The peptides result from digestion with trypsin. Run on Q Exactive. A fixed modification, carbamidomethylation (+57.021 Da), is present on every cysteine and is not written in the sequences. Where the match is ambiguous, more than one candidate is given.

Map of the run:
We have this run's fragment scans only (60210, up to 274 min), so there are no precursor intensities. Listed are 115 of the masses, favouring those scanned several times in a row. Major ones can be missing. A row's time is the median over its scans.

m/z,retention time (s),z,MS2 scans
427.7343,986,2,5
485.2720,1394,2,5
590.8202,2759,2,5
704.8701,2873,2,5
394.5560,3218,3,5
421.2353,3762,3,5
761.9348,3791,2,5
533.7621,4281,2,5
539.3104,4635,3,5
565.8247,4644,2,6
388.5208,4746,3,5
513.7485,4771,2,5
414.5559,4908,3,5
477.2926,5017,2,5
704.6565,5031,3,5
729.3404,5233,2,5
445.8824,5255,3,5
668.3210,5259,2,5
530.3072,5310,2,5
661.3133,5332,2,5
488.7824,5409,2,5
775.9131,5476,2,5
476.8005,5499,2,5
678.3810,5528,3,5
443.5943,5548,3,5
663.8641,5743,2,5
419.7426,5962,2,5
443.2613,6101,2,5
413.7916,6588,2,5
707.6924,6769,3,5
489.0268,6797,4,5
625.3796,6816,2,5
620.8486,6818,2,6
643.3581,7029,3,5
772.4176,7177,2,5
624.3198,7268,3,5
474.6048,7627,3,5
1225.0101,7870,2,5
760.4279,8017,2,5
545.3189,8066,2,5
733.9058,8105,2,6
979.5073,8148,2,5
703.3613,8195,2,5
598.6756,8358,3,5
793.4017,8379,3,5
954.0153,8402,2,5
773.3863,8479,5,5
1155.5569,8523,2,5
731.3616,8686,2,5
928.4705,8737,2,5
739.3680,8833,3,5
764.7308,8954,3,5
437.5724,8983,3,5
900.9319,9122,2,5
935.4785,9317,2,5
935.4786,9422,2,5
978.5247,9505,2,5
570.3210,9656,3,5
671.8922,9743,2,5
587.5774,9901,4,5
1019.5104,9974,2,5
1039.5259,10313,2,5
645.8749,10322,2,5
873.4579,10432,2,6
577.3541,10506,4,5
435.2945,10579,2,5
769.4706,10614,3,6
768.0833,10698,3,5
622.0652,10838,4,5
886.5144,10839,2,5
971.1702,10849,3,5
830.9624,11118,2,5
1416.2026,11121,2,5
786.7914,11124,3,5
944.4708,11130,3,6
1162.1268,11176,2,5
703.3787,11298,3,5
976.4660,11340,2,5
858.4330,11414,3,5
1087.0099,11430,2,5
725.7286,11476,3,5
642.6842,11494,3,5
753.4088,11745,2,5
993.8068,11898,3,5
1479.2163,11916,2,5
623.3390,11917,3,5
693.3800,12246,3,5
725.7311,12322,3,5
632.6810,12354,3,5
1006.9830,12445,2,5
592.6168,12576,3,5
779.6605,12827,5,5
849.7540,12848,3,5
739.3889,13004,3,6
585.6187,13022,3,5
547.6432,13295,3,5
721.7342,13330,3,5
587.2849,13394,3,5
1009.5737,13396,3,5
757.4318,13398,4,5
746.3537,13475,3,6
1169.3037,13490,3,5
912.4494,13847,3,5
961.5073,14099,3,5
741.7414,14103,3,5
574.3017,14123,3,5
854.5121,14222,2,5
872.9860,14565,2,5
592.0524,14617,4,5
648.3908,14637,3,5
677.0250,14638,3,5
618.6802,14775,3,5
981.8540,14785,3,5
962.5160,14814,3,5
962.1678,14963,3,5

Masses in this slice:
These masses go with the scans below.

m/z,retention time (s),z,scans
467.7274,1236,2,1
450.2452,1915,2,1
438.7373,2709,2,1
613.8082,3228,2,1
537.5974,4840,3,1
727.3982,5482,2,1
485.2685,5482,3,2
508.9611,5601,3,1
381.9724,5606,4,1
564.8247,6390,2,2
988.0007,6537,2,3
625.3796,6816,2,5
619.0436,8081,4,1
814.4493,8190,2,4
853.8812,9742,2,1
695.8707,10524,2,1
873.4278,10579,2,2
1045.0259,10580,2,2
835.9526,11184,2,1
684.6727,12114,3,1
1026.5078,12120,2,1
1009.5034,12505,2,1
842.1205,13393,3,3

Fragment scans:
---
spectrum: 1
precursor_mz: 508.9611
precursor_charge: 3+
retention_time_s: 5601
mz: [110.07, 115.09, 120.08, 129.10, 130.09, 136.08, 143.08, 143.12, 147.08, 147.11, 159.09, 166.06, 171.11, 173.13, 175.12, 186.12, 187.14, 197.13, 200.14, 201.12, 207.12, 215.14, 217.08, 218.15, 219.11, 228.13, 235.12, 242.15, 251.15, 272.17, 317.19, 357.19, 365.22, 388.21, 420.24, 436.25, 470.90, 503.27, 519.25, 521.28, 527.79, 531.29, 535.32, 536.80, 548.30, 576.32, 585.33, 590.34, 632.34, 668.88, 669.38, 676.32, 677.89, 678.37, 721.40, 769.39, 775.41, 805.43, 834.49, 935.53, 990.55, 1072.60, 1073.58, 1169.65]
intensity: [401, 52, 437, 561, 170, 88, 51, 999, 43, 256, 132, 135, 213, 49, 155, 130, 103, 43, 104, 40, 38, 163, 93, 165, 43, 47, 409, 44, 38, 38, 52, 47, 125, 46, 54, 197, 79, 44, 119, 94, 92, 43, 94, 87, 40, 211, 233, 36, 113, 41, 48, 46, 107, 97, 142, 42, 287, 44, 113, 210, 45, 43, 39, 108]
Identified fragments:
| m/z | ion |
|---|---|
| 143.12 | a(2) |
| 129.10 | y(1)-H2O |
| 120.08 | imm(F) |
| 235.12 | internal PH |
| 110.07 | imm(H) |
| 147.11 | y(1) |
| 585.33 | y(10)^2 |
| 171.11 | b(2) |
| 576.32 | y(10)-H2O^2 |
| 935.53 | y(8) |
| 436.25 | y(4) |
| 130.09 | y(1)-NH3 |
| 218.15 | y(2) |
| 215.14 | internal TL |
| 721.40 | y(6) |
| 159.09 | imm(W) |
| 186.12 | internal GK |
| 365.22 | y(3) |
| 834.49 | y(7) |
| 1169.65 | y(10) |
| 677.89 | y(12)^2 |
| 200.14 | a(3) |
| 187.14 | internal TL-CO |
| 535.32 | y(5) |
| 527.79 | y(9)-H2O^2 |
| 536.80 | y(9)^2 |
| 420.24 | internal GKPH |
| 669.38 | y(12)-H2O^2+i |
| 228.13 | b(3) |
| 357.19 | internal WVA |
| 990.55 | b(9) |
| 219.11 | internal AF |
| 1072.60 | y(9) |
| 197.13 | internal TL-H2O |
| 668.88 | y(12)-H2O^2 |
| 201.12 | y(2)-NH3 |
| 207.12 | internal PH-CO |
| 590.34 | b(6) |
Rank 1: AVGKPHTLWVAFAK
Estimated probability: 99%

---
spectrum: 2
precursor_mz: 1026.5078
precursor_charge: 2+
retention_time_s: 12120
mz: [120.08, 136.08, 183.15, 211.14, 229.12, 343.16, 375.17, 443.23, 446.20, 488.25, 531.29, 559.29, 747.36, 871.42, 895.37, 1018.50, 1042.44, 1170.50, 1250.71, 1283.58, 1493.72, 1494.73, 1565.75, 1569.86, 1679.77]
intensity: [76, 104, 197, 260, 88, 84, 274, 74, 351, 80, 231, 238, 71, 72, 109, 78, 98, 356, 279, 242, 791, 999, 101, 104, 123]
Identified fragments:
| m/z | ion |
|---|---|
| 1494.73 | y(13)+i |
| 1493.72 | y(13) |
| 1170.50 | y(10) |
| 446.20 | internal PYNA |
| 375.17 | internal PYN |
| 211.14 | b(2) |
| 1283.58 | y(11) |
| 559.29 | b(5) |
| 531.29 | a(5) |
| 183.15 | a(2) |
| 895.37 | y(8) |
| 136.08 | imm(Y) |
| 1042.44 | y(9) |
| 488.25 | b(4) |
| 120.08 | imm(F) |
| 747.36 | y(13)^2 |
Rank 1: LPYNAPLIQFSSWMGGDR
Estimated probability: 60%
Next best: LPYNAPIIQFSSWMGGDR (confidence 25%)
I/L variants: identical fragment masses.

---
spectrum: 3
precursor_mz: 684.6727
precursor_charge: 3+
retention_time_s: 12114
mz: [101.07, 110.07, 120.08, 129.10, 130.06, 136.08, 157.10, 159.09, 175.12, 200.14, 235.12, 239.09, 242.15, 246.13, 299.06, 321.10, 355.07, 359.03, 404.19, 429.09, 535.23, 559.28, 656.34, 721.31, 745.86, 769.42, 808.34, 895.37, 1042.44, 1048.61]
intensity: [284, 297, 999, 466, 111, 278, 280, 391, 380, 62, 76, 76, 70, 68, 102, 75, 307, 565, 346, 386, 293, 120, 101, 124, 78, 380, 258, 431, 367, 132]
Identified fragments:
| m/z | ion |
|---|---|
| 120.08 | imm(F) |
| 895.37 | y(8) |
| 159.09 | imm(W) |
| 769.42 | b(7) |
| 175.12 | y(1) |
| 1042.44 | y(9) |
| 404.19 | y(4) |
| 535.23 | y(5) |
| 101.07 | imm(Q) |
| 136.08 | imm(Y) |
| 808.34 | y(7) |
| 721.31 | y(6) |
| 559.28 | b(5) |
| 656.34 | b(6) |
| 242.15 | internal IQ |
Rank 1: LPYNAPLIQFSSWMGGDR
Estimated probability: 70%
Next best: LPYNAPIIQFSSWMGGDR (confidence 30%)
I/L variants: identical fragment masses.

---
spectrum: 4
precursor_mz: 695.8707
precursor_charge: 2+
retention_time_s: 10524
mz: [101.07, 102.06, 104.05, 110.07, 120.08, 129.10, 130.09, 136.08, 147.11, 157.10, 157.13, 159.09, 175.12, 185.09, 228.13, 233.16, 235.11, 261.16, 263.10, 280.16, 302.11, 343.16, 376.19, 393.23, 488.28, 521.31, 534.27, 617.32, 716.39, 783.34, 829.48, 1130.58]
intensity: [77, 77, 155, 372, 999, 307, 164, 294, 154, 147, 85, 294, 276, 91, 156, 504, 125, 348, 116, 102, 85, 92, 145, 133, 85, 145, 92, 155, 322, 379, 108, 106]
Identified fragments:
| m/z | ion |
|---|---|
| 120.08 | imm(F) |
| 233.16 | a(2) |
| 261.16 | b(2) |
| 716.39 | y(6) |
| 129.10 | y(1)-H2O |
| 159.09 | imm(W) |
| 130.09 | y(1)-NH3 |
| 228.13 | internal NI |
| 617.32 | y(5) |
| 147.11 | y(1) |
| 376.19 | b(3) |
| 235.11 | internal FD-CO |
| 263.10 | internal FD |
| 829.48 | y(7) |
| 1130.58 | b(9) |
| 343.16 | internal VEN |
| 302.11 | internal DW |
| 488.28 | y(4) |
| 102.06 | imm(E) |
Rank 1: LFDWLVENINK
Estimated probability: 99%

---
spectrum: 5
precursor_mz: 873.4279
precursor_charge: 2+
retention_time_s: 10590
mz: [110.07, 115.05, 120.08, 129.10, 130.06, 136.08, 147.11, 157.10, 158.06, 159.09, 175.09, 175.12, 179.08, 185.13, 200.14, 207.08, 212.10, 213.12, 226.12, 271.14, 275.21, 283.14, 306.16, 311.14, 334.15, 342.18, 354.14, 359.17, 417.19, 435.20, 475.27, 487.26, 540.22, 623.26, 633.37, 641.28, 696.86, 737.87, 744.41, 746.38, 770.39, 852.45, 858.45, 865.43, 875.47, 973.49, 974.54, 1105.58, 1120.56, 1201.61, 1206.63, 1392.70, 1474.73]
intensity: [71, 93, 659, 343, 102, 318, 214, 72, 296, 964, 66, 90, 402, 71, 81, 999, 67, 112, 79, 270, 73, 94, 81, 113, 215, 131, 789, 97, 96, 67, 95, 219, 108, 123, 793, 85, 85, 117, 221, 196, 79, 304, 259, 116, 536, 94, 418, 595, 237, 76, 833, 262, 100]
Identified fragments: none
Rank 1: unidentified

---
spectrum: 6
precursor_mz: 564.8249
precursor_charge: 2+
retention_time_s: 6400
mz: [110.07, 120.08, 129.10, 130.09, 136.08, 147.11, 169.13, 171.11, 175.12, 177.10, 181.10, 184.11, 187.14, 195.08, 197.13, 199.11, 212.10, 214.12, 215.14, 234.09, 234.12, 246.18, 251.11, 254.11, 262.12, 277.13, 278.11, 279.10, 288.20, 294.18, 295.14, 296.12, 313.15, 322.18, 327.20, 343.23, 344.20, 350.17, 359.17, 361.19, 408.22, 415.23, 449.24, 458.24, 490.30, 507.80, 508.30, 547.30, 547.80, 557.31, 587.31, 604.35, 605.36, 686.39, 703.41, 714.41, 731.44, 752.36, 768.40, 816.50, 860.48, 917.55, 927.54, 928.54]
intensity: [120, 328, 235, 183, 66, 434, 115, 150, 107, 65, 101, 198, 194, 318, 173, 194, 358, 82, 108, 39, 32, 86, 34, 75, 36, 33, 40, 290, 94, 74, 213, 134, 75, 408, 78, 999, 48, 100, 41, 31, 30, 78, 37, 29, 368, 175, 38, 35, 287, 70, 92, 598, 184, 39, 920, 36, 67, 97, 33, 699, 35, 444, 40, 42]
Identified fragments:
| m/z | ion |
|---|---|
| 343.23 | y(3) |
| 703.41 | y(6) |
| 816.50 | y(7) |
| 604.35 | y(5) |
| 917.55 | y(8) |
| 147.11 | y(1) |
| 490.30 | y(4) |
| 212.10 | b(2) |
| 120.08 | imm(F) |
| 195.08 | b(2)-NH3 |
| 129.10 | y(1)-H2O |
| 295.14 | b(3)-H2O |
| 184.11 | a(2) |
| 187.14 | internal TL-CO |
| 199.11 | internal PT |
| 130.09 | y(1)-NH3 |
| 507.80 | y(9)^2 |
| 197.13 | internal PV |
| 171.11 | internal PT-CO |
| 296.12 | b(3)-NH3 |
| 169.13 | internal PV-CO |
| 215.14 | internal TL |
| 181.10 | internal PT-H2O |
| 587.31 | y(5)-NH3 |
| 246.18 | y(2) |
| 214.12 | internal VN |
| 327.20 | internal LVN |
| 313.15 | b(3) |
| 344.20 | internal FPV |
| 359.17 | internal NFP |
| 686.39 | y(6)-NH3 |
| 262.12 | internal NF |
| 768.40 | b(7)-H2O |
| 234.12 | internal NF-CO |
| 361.19 | internal VNF |
| 408.22 | b(4)-H2O |
| 458.24 | internal VNFP |
Rank 1: NPTLVNFPVK
Estimated probability: 99%

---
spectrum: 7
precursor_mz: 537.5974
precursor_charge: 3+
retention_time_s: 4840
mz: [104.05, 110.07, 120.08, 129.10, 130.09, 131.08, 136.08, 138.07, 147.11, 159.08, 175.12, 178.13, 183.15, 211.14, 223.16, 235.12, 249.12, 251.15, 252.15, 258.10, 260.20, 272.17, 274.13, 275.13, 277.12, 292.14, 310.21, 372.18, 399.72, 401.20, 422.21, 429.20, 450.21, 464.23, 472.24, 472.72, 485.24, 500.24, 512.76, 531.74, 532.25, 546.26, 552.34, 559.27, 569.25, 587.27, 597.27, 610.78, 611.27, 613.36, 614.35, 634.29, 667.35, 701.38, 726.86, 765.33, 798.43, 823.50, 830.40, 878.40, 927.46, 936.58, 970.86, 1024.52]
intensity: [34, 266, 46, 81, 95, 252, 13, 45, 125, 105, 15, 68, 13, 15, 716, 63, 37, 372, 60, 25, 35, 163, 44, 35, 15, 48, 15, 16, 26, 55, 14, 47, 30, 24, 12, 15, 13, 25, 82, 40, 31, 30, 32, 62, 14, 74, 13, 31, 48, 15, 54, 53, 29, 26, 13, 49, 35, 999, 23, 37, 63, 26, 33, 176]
Identified fragments:
| m/z | ion |
|---|---|
| 110.07 | imm(H) |
| 131.08 | a(2) |
| 1024.52 | y(8) |
| 147.11 | y(1) |
| 159.08 | b(2) |
| 130.09 | y(1)-NH3 |
| 512.76 | y(8)^2 |
| 129.10 | y(1)-H2O |
| 587.27 | b(6) |
| 927.46 | y(7) |
| 559.27 | a(6) |
| 634.29 | internal PPYFE |
| 765.33 | internal PPYFEM |
| 292.14 | internal GPH |
| 429.20 | internal GPHH |
| 120.08 | imm(F) |
| 260.20 | y(2) |
| 104.05 | imm(M) |
| 610.78 | b(11)^2 |
| 546.26 | b(10)^2 |
| 450.21 | b(5) |
| 667.35 | y(5) |
| 464.23 | y(7)^2 |
| 372.18 | internal PHH |
| 472.72 | b(9)^2 |
| 569.25 | b(6)-H2O |
| 422.21 | a(5) |
| 136.08 | imm(Y) |
| 726.86 | y(12)^2 |
Rank 1: SAGPHHPPYFEMIK
Estimated probability: 99%

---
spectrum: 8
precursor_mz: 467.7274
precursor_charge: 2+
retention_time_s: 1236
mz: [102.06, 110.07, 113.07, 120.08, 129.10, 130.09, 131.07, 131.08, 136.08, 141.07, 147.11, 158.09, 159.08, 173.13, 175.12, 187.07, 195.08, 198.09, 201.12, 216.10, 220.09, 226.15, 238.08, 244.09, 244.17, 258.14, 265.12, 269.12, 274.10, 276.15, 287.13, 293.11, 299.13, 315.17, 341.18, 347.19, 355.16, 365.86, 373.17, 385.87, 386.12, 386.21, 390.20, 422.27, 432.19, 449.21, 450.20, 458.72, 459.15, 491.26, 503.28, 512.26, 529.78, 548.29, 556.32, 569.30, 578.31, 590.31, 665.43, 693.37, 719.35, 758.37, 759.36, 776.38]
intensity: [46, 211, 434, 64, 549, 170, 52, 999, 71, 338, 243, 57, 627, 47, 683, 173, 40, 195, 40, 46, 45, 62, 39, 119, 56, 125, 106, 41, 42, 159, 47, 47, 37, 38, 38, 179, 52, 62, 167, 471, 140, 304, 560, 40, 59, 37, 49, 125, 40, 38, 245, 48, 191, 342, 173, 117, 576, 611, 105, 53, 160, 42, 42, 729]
Identified fragments:
| m/z | ion |
|---|---|
| 131.08 | a(2) |
| 776.38 | y(7) |
| 159.08 | b(2) |
| 590.31 | y(5) |
| 390.20 | y(3) |
| 129.10 | y(1)-H2O |
| 141.07 | b(2)-H2O |
| 503.28 | y(4) |
| 147.11 | y(1) |
| 198.09 | b(3)-H2O |
| 187.07 | internal GE |
| 130.09 | y(1)-NH3 |
| 373.17 | y(3)-NH3 |
| 719.35 | y(6) |
| 276.15 | y(2) |
| 258.14 | y(2)-H2O |
| 458.72 | precursor-H2O^2 |
| 244.09 | internal NE |
| 173.13 | internal SI-CO |
| 216.10 | b(3) |
| 102.06 | imm(E) |
| 758.37 | y(7)-H2O |
| 759.36 | y(7)-NH3 |
| 274.10 | internal GES |
| 201.12 | internal SI |
| 315.17 | internal SIN |
Rank 1: GTGESINEK
Estimated probability: 99%

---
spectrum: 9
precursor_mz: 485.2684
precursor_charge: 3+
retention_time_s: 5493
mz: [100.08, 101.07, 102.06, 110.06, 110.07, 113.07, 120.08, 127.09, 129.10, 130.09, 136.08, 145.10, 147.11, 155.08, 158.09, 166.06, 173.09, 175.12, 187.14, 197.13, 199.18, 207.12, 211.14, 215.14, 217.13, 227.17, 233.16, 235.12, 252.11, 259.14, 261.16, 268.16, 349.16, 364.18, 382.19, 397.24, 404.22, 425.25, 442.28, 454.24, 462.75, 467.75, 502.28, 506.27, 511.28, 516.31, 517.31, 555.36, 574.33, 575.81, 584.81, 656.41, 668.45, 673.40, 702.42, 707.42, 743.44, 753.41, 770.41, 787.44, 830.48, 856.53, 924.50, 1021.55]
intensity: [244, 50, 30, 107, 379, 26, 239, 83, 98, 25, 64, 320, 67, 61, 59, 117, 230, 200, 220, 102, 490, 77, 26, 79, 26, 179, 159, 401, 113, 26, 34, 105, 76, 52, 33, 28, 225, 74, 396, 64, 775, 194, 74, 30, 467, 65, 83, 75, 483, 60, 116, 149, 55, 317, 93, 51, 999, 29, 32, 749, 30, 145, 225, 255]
Identified fragments:
| m/z | ion |
|---|---|
| 462.75 | y(9)^2 |
| 787.44 | y(8) |
| 574.33 | y(6) |
| 511.28 | y(10)^2 |
| 235.12 | internal PH |
| 110.07 | imm(H) |
| 145.10 | a(2) |
| 673.40 | y(7) |
| 1021.55 | y(10) |
| 120.08 | imm(F) |
| 173.09 | b(2) |
| 924.50 | y(9) |
| 404.22 | y(4) |
| 187.14 | internal TI-CO |
| 175.12 | y(1) |
| 233.16 | internal IF-CO |
| 584.81 | y(11)^2 |
| 252.11 | internal HN |
| 268.16 | b(3)-H2O |
| 197.13 | internal TI-H2O |
| 517.31 | y(5) |
| 215.14 | internal TI |
| 207.12 | internal PH-CO |
| 349.16 | internal PHN |
| 502.28 | y(10)-H2O^2 |
| 454.24 | y(9)-NH3^2 |
| 155.08 | b(2)-H2O |
| 575.81 | y(11)-H2O^2 |
| 158.09 | y(1)-NH3 |
| 261.16 | internal IF |
| 770.41 | y(8)-NH3 |
| 259.14 | y(2)-NH3 |
Rank 1: ATIFPHNVGLGATR
Estimated probability: 99%

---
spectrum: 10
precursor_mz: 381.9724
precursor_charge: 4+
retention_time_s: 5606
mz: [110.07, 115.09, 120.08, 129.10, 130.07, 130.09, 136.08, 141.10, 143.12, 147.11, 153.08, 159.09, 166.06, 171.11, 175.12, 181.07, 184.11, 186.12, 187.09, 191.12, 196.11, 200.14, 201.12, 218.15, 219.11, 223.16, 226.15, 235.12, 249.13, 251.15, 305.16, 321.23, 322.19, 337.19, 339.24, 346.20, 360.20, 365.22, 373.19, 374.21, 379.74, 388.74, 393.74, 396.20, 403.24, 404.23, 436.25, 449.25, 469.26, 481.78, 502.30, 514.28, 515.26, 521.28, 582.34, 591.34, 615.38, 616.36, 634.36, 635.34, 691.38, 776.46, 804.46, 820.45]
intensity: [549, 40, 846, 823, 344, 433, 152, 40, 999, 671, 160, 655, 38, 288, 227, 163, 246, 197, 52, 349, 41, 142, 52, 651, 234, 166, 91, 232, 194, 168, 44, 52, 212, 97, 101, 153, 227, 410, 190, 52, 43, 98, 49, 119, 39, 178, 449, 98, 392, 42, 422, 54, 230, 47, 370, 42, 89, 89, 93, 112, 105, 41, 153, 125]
The same neutral mass as scan 1, in a different charge state and at about the same time. The peaks in common include scan 1's b(2), y(1), y(2), y(3) and y(4).
Identified fragments:
| m/z | ion |
|---|---|
| 143.12 | a(2) |
| 120.08 | imm(F) |
| 129.10 | y(1)-H2O |
| 147.11 | y(1) |
| 159.09 | imm(W) |
| 218.15 | y(2) |
| 110.07 | imm(H) |
| 436.25 | y(4) |
| 130.09 | y(1)-NH3 |
| 365.22 | y(3) |
| 191.12 | internal AF-CO |
| 171.11 | b(2) |
| 219.11 | internal AF |
| 235.12 | internal PH |
| 186.12 | internal GK |
| 804.46 | b(8) |
| 346.20 | b(7)^2 |
| 200.14 | a(3) |
| 691.38 | b(7) |
| 449.25 | internal PHTL |
| 337.19 | b(7)-H2O^2 |
| 226.15 | internal KP |
| 201.12 | y(2)-NH3 |
| 393.74 | b(8)-H2O^2 |
Rank 1: AVGKPHTLWVAFAK
Estimated probability: 99%

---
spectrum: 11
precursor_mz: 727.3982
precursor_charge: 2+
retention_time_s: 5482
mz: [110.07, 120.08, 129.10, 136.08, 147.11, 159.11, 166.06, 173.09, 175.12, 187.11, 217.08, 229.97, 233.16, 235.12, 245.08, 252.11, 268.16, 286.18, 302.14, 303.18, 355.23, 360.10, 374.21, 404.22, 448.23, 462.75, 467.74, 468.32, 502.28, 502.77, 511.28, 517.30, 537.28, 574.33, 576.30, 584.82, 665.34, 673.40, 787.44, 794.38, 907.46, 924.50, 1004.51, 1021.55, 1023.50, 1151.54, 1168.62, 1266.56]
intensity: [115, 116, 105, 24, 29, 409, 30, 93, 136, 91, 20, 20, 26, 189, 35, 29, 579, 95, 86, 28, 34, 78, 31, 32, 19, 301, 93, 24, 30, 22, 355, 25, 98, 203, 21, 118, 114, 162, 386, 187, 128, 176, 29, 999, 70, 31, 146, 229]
The same neutral mass as scan 9, at another charge and at about the same time. Shared peaks include that scan's y(6), y(7), y(8), y(9), y(9)^2, y(10), y(10)^2 and y(11)^2.
Identified fragments:
| m/z | ion |
|---|---|
| 1021.55 | y(10) |
| 268.16 | b(3)-H2O |
| 787.44 | y(8) |
| 511.28 | y(10)^2 |
| 462.75 | y(9)^2 |
| 574.33 | y(6) |
| 235.12 | internal PH |
| 924.50 | y(9) |
| 673.40 | y(7) |
| 1168.62 | y(11) |
| 175.12 | y(1) |
| 907.46 | y(9)-NH3 |
| 584.82 | y(11)^2 |
| 120.08 | imm(F) |
| 110.07 | imm(H) |
| 286.18 | b(3) |
| 173.09 | b(2) |
| 404.22 | y(4) |
| 502.28 | y(10)-H2O^2 |
| 1004.51 | y(10)-NH3 |
| 252.11 | internal HN |
| 517.30 | y(5) |
| 502.77 | y(10)-NH3^2 |
| 576.30 | y(11)-NH3^2 |
| 448.23 | internal PHNV |
Rank 1: ATIFPHNVGLGATR
Estimated probability: 99%

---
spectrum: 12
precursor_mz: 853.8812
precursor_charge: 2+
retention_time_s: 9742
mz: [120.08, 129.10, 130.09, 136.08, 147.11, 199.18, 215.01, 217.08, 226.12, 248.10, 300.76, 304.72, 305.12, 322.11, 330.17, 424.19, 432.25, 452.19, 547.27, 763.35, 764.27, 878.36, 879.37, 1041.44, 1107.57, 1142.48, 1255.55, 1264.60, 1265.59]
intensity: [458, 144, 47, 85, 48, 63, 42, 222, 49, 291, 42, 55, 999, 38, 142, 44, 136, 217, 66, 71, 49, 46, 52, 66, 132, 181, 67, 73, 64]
Identified fragments:
| m/z | ion |
|---|---|
| 305.12 | b(3) |
| 120.08 | imm(F) |
| 248.10 | b(2) |
| 217.08 | internal SE |
| 452.19 | b(4) |
| 1142.48 | y(10) |
| 129.10 | y(1)-H2O |
| 432.25 | y(4) |
| 136.08 | imm(Y) |
| 763.35 | y(7) |
| 1255.55 | y(11) |
| 547.27 | y(5) |
| 1041.44 | y(9) |
| 147.11 | y(1) |
| 130.09 | y(1)-NH3 |
| 878.36 | y(8) |
Rank 1: [Carbamyl]-GFGFITYDSEDAVDK
Estimated probability: 90%

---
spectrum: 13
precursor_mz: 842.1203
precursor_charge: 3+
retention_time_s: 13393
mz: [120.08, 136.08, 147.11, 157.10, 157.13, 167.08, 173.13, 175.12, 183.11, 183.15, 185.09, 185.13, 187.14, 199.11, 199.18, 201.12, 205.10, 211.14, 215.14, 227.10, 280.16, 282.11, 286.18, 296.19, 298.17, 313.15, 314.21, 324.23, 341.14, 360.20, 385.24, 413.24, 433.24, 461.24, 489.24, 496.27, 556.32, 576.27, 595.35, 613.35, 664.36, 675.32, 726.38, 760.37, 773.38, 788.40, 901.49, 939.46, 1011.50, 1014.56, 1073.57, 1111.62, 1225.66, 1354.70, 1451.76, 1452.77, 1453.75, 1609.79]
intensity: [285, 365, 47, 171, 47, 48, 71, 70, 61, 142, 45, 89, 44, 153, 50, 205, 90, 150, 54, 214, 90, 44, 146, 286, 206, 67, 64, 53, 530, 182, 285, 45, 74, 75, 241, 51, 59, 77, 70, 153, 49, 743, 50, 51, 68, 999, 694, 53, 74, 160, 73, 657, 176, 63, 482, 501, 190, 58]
Identified fragments:
| m/z | ion |
|---|---|
| 788.40 | y(6) |
| 675.32 | y(5) |
| 901.49 | y(7) |
| 1111.62 | y(9) |
| 341.14 | internal PEN |
| 1452.77 | y(12)+i |
| 1451.76 | y(12) |
| 136.08 | imm(Y) |
| 296.19 | b(3)-H2O |
| 385.24 | b(4) |
| 489.24 | y(4) |
| 227.10 | internal PE |
| 298.17 | internal PSL |
| 201.12 | b(2) |
| 360.20 | y(3) |
| 1225.66 | y(10) |
| 157.10 | internal PS-CO |
| 1014.56 | y(8) |
| 613.35 | b(6) |
| 199.11 | internal PE-CO |
| 211.14 | internal PL |
| 286.18 | internal TIA |
| 183.15 | internal PL-CO |
| 280.16 | internal PSL-H2O |
| 185.13 | internal IA |
| 461.24 | internal PSLY |
| 1073.57 | b(10) |
| 173.13 | a(2) |
| 175.12 | y(1) |
| 595.35 | b(6)-H2O |
| 314.21 | b(3) |
| 1354.70 | y(11) |
| 183.11 | b(2)-H2O |
| 556.32 | y(9)^2 |
| 215.14 | internal TI |
| 324.23 | internal PLI |
| 726.38 | y(12)^2 |
| 664.36 | internal PENPLI |
| 167.08 | internal PS-H2O |
| 157.13 | internal IA-CO |
| 185.09 | internal PS |
| 413.24 | internal IALD |
| 187.14 | internal TI-CO |
Rank 1: VTIALDPSLYPENPLIIWENAR
Estimated probability: 99%

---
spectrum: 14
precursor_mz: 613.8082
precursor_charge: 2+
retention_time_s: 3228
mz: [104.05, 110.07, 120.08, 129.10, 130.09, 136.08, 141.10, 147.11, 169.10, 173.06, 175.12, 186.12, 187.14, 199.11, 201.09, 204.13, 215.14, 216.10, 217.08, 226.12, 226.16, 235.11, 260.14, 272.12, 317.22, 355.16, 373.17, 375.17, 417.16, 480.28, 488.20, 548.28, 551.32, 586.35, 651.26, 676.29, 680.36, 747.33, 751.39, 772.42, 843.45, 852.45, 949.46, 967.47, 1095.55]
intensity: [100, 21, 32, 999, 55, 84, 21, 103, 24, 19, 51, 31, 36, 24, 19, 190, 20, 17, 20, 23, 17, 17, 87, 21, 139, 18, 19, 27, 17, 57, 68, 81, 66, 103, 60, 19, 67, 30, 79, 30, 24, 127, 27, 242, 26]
Identified fragments:
| m/z | ion |
|---|---|
| 129.10 | y(1)-H2O |
| 967.47 | y(9) |
| 204.13 | y(2) |
| 317.22 | y(3) |
| 852.45 | y(8) |
| 147.11 | y(1) |
| 104.05 | imm(M) |
| 260.14 | b(2) |
| 136.08 | imm(Y) |
| 548.28 | y(10)^2 |
| 751.39 | y(7) |
| 680.36 | y(6) |
| 551.32 | y(5) |
| 480.28 | y(4) |
| 130.09 | y(1)-NH3 |
| 186.12 | y(2)-H2O |
| 747.33 | b(7) |
| 375.17 | b(3) |
| 949.46 | y(9)-H2O |
| 1095.55 | y(10) |
| 272.12 | internal AEA |
| 217.08 | internal DT |
| 201.09 | internal AE |
| 373.17 | internal TAEA |
| 676.29 | b(6) |
| 417.16 | internal DTAE |
Rank 1: MKDTAEAYLGK
Estimated probability: 99%

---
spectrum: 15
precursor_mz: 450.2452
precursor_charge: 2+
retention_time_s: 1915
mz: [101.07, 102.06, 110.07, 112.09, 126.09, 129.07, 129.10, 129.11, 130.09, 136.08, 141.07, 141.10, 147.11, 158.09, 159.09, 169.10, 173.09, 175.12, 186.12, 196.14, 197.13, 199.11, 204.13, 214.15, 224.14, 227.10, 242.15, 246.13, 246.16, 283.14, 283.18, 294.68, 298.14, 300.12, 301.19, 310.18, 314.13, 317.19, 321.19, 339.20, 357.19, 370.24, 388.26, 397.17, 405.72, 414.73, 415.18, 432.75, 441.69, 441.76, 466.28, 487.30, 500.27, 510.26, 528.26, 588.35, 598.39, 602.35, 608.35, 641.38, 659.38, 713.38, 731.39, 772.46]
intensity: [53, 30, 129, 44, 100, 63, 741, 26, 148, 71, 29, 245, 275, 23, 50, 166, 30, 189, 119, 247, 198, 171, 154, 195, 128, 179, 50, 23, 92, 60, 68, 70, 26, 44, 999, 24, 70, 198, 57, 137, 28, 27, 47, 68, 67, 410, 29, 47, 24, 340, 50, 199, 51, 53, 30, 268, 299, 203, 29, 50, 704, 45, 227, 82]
Identified fragments: none
Rank 1: none found

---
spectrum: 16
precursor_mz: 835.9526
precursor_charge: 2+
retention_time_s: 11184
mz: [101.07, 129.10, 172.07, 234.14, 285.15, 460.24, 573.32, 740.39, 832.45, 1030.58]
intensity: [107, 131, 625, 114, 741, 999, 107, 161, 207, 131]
Identified fragments:
| m/z | ion |
|---|---|
| 460.24 | y(4) |
| 285.15 | b(2) |
| 172.07 | b(1) |
| 832.45 | y(8) |
| 740.39 | b(6) |
| 1030.58 | y(10) |
| 129.10 | y(1)-H2O |
| 234.14 | y(2) |
| 573.32 | y(5) |
| 101.07 | imm(Q) |
Rank 1: [Carbamyl]-QLIDQVVSTALPESK
Estimated probability: 90%

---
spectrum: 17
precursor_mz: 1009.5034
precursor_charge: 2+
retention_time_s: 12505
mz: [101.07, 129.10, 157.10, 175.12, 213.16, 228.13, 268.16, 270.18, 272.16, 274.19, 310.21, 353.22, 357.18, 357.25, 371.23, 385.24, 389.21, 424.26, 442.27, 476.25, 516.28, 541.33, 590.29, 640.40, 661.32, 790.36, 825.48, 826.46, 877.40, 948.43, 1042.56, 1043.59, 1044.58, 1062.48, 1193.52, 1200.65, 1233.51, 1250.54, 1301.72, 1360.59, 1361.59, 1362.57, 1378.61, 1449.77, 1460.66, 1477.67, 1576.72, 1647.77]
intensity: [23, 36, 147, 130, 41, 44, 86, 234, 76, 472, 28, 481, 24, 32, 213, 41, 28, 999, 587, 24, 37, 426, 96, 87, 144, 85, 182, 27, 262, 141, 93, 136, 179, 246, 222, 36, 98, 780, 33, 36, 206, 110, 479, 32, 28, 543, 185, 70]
Identified fragments:
| m/z | ion |
|---|---|
| 424.26 | b(4)-H2O |
| 1250.54 | y(12) |
| 442.27 | b(4) |
| 1477.67 | y(14) |
| 353.22 | b(3)-H2O |
| 1378.61 | y(13) |
| 274.19 | y(2) |
| 541.33 | b(5) |
| 270.18 | b(2) |
| 1193.52 | y(11) |
| 371.23 | b(3) |
| 1361.59 | y(13)-NH3 |
| 1576.72 | y(15) |
| 825.48 | b(8) |
| 157.10 | b(1) |
| 661.32 | y(6) |
| 175.12 | y(1) |
| 1233.51 | y(12)-NH3 |
| 640.40 | b(6) |
| 790.36 | y(7) |
| 272.16 | internal TAV |
| 1647.77 | y(16) |
| 228.13 | internal VQ |
| 385.24 | internal LTAV |
| 129.10 | a(1) |
| 1360.59 | y(13)-H2O |
| 389.21 | y(3) |
| 101.07 | imm(Q) |
Rank 1: [Carbamyl]-ILTAVVQGM[Oxidation]NAAEGNTDVR
Estimated probability: 90%

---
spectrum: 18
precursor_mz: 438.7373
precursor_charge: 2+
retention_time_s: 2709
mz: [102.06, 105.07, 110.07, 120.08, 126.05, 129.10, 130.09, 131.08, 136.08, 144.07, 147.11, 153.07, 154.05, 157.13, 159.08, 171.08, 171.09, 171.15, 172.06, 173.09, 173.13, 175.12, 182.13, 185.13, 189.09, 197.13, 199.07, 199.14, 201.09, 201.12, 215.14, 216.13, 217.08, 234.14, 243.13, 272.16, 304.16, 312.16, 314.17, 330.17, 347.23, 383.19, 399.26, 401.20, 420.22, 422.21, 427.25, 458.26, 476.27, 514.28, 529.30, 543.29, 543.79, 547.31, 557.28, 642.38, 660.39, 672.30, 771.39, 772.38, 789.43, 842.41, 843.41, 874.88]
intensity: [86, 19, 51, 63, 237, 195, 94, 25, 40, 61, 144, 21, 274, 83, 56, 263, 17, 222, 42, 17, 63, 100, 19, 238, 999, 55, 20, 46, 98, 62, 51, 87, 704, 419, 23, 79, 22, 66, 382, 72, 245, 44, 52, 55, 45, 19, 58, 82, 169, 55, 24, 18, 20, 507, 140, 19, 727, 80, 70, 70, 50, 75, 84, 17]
Identified fragments:
| m/z | ion |
|---|---|
| 189.09 | a(2) |
| 660.39 | y(6) |
| 217.08 | b(2) |
| 547.31 | y(5) |
| 234.14 | y(2) |
| 314.17 | internal ELA |
| 347.23 | y(3) |
| 185.13 | internal LA |
| 129.10 | y(1)-H2O |
| 476.27 | y(4) |
| 147.11 | y(1) |
| 201.09 | internal AE |
| 130.09 | y(1)-NH3 |
| 216.13 | y(2)-H2O |
| 102.06 | imm(E) |
| 157.13 | internal LA-CO |
| 458.26 | y(4)-H2O |
| 330.17 | b(3) |
| 312.16 | b(3)-H2O |
| 173.13 | internal IS-CO |
| 201.12 | internal IS |
| 427.25 | internal LAEI |
| 401.20 | b(4) |
| 215.14 | internal EL-CO |
| 789.43 | y(7) |
| 383.19 | b(4)-H2O |
| 529.30 | y(5)-H2O |
| 243.13 | internal EL |
| 199.07 | b(2)-H2O |
| 642.38 | y(6)-H2O |
| 173.09 | internal AE-CO |
Rank 1: SELAEISK
Estimated probability: 99%

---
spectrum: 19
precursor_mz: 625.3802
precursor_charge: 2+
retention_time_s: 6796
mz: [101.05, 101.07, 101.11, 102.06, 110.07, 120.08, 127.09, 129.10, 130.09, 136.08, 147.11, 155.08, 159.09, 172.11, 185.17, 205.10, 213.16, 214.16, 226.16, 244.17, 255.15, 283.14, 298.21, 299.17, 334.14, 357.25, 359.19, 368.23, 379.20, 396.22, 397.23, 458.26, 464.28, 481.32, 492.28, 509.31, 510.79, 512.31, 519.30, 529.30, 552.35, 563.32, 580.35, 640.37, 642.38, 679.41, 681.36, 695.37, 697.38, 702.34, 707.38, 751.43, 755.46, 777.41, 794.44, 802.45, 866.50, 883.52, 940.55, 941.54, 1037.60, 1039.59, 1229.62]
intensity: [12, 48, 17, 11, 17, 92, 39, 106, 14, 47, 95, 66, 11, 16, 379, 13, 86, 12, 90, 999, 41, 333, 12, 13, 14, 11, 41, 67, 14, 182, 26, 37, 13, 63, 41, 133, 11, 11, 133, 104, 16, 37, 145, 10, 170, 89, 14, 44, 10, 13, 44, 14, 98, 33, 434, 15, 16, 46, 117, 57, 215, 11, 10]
Identified fragments:
| m/z | ion |
|---|---|
| 244.17 | y(2) |
| 185.17 | a(2) |
| 283.14 | internal PGQ |
| 1037.60 | y(10) |
| 396.22 | internal PGQL |
| 642.38 | y(6) |
| 580.35 | internal PGQLLA |
| 509.31 | internal PGQLL |
| 519.30 | y(10)^2 |
| 940.55 | y(9) |
| 129.10 | y(1)-H2O |
| 529.30 | y(5) |
| 755.46 | y(7) |
| 147.11 | y(1) |
| 226.16 | y(2)-H2O |
| 213.16 | b(2) |
| 155.08 | internal PG |
| 101.07 | imm(Q) |
| 883.52 | y(8) |
| 359.19 | y(3) |
| 127.09 | internal PG-CO |
| 458.26 | y(4) |
| 101.11 | imm(K) |
| 866.50 | y(8)-NH3 |
| 130.09 | y(1)-NH3 |
| 299.17 | internal GQL |
| 298.21 | internal LLA |
| 510.79 | y(10)-NH3^2 |
Rank 1: IVPGQLLAVDPK
Estimated probability: 99%

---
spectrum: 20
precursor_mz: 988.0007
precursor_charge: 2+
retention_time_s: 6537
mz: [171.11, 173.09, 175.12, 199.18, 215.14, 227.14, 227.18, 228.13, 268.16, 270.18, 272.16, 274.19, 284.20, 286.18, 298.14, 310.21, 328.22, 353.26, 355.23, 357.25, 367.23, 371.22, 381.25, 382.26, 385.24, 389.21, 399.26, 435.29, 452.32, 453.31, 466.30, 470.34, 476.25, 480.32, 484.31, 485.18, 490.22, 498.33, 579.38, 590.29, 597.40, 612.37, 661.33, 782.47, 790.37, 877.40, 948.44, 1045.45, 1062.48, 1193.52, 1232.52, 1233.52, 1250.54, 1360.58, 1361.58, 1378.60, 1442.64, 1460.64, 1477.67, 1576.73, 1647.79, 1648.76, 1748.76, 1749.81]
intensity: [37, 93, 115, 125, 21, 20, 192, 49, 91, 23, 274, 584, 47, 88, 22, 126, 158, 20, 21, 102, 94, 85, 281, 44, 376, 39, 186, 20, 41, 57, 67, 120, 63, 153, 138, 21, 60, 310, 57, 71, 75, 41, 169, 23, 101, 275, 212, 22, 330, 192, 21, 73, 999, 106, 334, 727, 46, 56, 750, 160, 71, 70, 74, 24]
Against scan 17, this peptide measures about 43.01 Da lighter. The peaks in common include that scan's y(3), y(6), y(7), y(11), y(12), y(13), y(14) and y(15). Moved by the same mass: that scan's b(2) to 227.18, b(3) to 328.22, b(4) to 399.26, b(5) to 498.33, b(6) to 597.40.
Identified fragments:
| m/z | ion |
|---|---|
| 1250.54 | y(12) |
| 1477.67 | y(14) |
| 1378.60 | y(13) |
| 274.19 | y(2) |
| 385.24 | internal LTAV |
| 1361.58 | y(13)-NH3 |
| 498.33 | b(5) |
| 381.25 | b(4)-H2O |
| 272.16 | internal TAV |
| 227.18 | b(2) |
| 1193.52 | y(11) |
| 399.26 | b(4) |
| 661.33 | y(6) |
| 1576.73 | y(15) |
| 328.22 | b(3) |
| 480.32 | b(5)-H2O |
| 310.21 | b(3)-H2O |
| 199.18 | a(2) |
| 470.34 | a(5) |
| 175.12 | y(1) |
| 1360.58 | y(13)-H2O |
| 790.37 | y(7) |
| 173.09 | internal TA |
| 268.16 | internal LTA-H2O |
| 286.18 | internal LTA |
| 597.40 | b(6) |
| 1233.52 | y(12)-NH3 |
| 579.38 | b(6)-H2O |
| 1460.64 | y(14)-NH3 |
| 228.13 | internal VQ |
| 389.21 | y(3) |
| 171.11 | internal AV |
| 782.47 | b(8) |
| 270.18 | internal AVV |
| 215.14 | internal LT |
Rank 1: ILTAVVQGM[Oxidation]NAAEGNTDVR
Estimated probability: 99%

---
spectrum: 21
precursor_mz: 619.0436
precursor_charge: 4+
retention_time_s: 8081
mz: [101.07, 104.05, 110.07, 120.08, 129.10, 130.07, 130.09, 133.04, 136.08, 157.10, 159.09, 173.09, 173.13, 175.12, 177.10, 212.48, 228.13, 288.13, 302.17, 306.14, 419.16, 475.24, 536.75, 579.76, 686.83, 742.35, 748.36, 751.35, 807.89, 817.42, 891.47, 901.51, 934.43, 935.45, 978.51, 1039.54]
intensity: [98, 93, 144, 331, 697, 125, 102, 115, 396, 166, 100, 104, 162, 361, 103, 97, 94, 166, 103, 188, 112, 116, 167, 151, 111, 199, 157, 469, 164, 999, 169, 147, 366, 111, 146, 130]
Identified fragments:
| m/z | ion |
|---|---|
| 751.35 | y(11)^2 |
| 136.08 | imm(Y) |
| 934.43 | y(6) |
| 175.12 | y(1) |
| 742.35 | y(11)-H2O^2 |
| 807.89 | y(12)^2 |
| 748.36 | y(5) |
| 579.76 | y(8)^2 |
| 110.07 | imm(H) |
| 475.24 | y(3) |
| 133.04 | imm(C(cam)) |
| 686.83 | y(10)^2 |
| 159.09 | imm(W) |
| 101.07 | imm(Q) |
| 228.13 | b(2) |
Rank 1: LNNTQQCIETLSHWCIYHR
Estimated probability: 99%

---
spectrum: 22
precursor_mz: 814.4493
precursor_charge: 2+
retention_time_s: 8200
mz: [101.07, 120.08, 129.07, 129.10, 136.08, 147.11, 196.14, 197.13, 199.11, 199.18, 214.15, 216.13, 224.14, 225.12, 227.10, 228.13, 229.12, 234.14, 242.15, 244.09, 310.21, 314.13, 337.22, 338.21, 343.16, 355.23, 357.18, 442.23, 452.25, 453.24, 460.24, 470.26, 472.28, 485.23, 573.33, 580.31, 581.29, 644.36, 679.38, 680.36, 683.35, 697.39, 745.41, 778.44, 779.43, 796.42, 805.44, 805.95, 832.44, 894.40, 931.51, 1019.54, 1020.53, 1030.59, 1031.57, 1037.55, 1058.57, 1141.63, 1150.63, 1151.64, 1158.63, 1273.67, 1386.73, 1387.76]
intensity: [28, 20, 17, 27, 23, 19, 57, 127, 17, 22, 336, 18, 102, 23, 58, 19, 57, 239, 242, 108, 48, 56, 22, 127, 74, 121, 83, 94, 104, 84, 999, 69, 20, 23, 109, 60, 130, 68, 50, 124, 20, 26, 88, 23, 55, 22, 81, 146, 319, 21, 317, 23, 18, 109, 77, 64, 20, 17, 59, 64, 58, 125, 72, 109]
Compared with scan 16, the neutral mass is about 43.01 Da lighter. Recurring here: that scan's y(2), y(4), y(5), y(8) and y(10). Moved by the same mass: scan 16's b(2) to 242.15, b(6) to 697.39.
Identified fragments:
| m/z | ion |
|---|---|
| 460.24 | y(4) |
| 214.15 | a(2) |
| 832.44 | y(8) |
| 931.51 | y(9) |
| 242.15 | b(2) |
| 234.14 | y(2) |
| 805.95 | precursor-NH3^2 |
| 581.29 | b(5)-NH3 |
| 338.21 | b(3)-NH3 |
| 1273.67 | y(12) |
| 680.36 | b(6)-NH3 |
| 355.23 | b(3) |
| 573.33 | y(5) |
| 1030.59 | y(10) |
| 244.09 | internal DQ |
| 452.25 | b(4)-H2O |
| 224.14 | b(2)-H2O |
| 442.23 | y(4)-H2O |
| 745.41 | y(7) |
| 453.24 | b(4)-NH3 |
| 357.18 | internal IDQ |
| 805.44 | precursor-H2O^2 |
| 343.16 | internal DQV |
| 1386.73 | y(13) |
| 470.26 | b(4) |
| 644.36 | y(6) |
| 1151.64 | b(11)-NH3 |
| 1037.55 | b(10)-H2O |
| 580.31 | b(5)-H2O |
| 1150.63 | b(11)-H2O |
| 1158.63 | y(11) |
| 227.10 | internal PE |
| 229.12 | internal ID |
| 314.13 | internal PES |
| 779.43 | b(7)-NH3 |
| 679.38 | b(6)-H2O |
| 101.07 | a(1) |
| 129.10 | y(1)-H2O |
| 697.39 | b(6) |
| 225.12 | b(2)-NH3 |
| 778.44 | b(7)-H2O |
| 337.22 | b(3)-H2O |
| 228.13 | internal QV |
| 147.11 | y(1) |
| 216.13 | y(2)-H2O |
| 1141.63 | y(11)-NH3 |
| 199.11 | internal PE-CO |
Rank 1: QLIDQVVSTALPESK
Estimated probability: 99%

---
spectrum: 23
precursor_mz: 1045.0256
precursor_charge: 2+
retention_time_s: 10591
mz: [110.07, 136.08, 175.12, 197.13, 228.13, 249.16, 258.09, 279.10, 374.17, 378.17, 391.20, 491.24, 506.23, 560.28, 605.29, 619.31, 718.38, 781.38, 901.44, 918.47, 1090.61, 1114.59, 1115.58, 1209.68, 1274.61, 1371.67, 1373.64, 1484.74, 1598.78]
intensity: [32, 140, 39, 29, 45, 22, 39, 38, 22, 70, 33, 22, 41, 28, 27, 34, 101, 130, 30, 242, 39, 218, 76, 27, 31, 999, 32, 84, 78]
Identified fragments:
| m/z | ion |
|---|---|
| 1371.67 | y(11) |
| 918.47 | y(7) |
| 1114.59 | y(9) |
| 136.08 | imm(Y) |
| 718.38 | b(6) |
| 1484.74 | y(12) |
| 1598.78 | y(13) |
| 378.17 | b(3) |
| 228.13 | internal LN |
| 506.23 | internal DYLN |
| 258.09 | internal PC |
| 175.12 | y(1) |
| 279.10 | internal DY |
| 391.20 | internal YLN |
| 1274.61 | y(10) |
| 901.44 | y(7)-NH3 |
| 197.13 | internal PV |
| 605.29 | b(5) |
| 491.24 | b(4) |
Rank 1: VDYLNLPCPVPFEEIQR
Estimated probability: 99%

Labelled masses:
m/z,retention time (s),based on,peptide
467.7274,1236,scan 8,GTGESINEK
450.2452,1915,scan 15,no label
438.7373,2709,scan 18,SELAEISK
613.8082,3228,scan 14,MKDTAEAYLGK
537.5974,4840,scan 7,SAGPHHPPYFEMIK
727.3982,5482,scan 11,ATIFPHNVGLGATR
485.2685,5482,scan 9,ATIFPHNVGLGATR
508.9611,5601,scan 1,AVGKPHTLWVAFAK
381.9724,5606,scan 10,AVGKPHTLWVAFAK
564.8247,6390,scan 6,NPTLVNFPVK
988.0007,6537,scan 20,ILTAVVQGM[Oxidation]NAAEGNTDVR
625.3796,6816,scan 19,IVPGQLLAVDPK
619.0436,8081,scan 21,LNNTQQCIETLSHWCIYHR
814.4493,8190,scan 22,QLIDQVVSTALPESK
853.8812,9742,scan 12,[Carbamyl]-GFGFITYDSEDAVDK
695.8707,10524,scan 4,LFDWLVENINK
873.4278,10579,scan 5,no label
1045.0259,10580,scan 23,VDYLNLPCPVPFEEIQR
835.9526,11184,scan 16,[Carbamyl]-QLIDQVVSTALPESK
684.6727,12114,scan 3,LPYNAPLIQFSSWMGGDR (I or L uncertain)
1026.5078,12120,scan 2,LPYNAPLIQFSSWMGGDR (I or L uncertain)
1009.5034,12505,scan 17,[Carbamyl]-ILTAVVQGM[Oxidation]NAAEGNTDVR
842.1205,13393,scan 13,VTIALDPSLYPENPLIIWENAR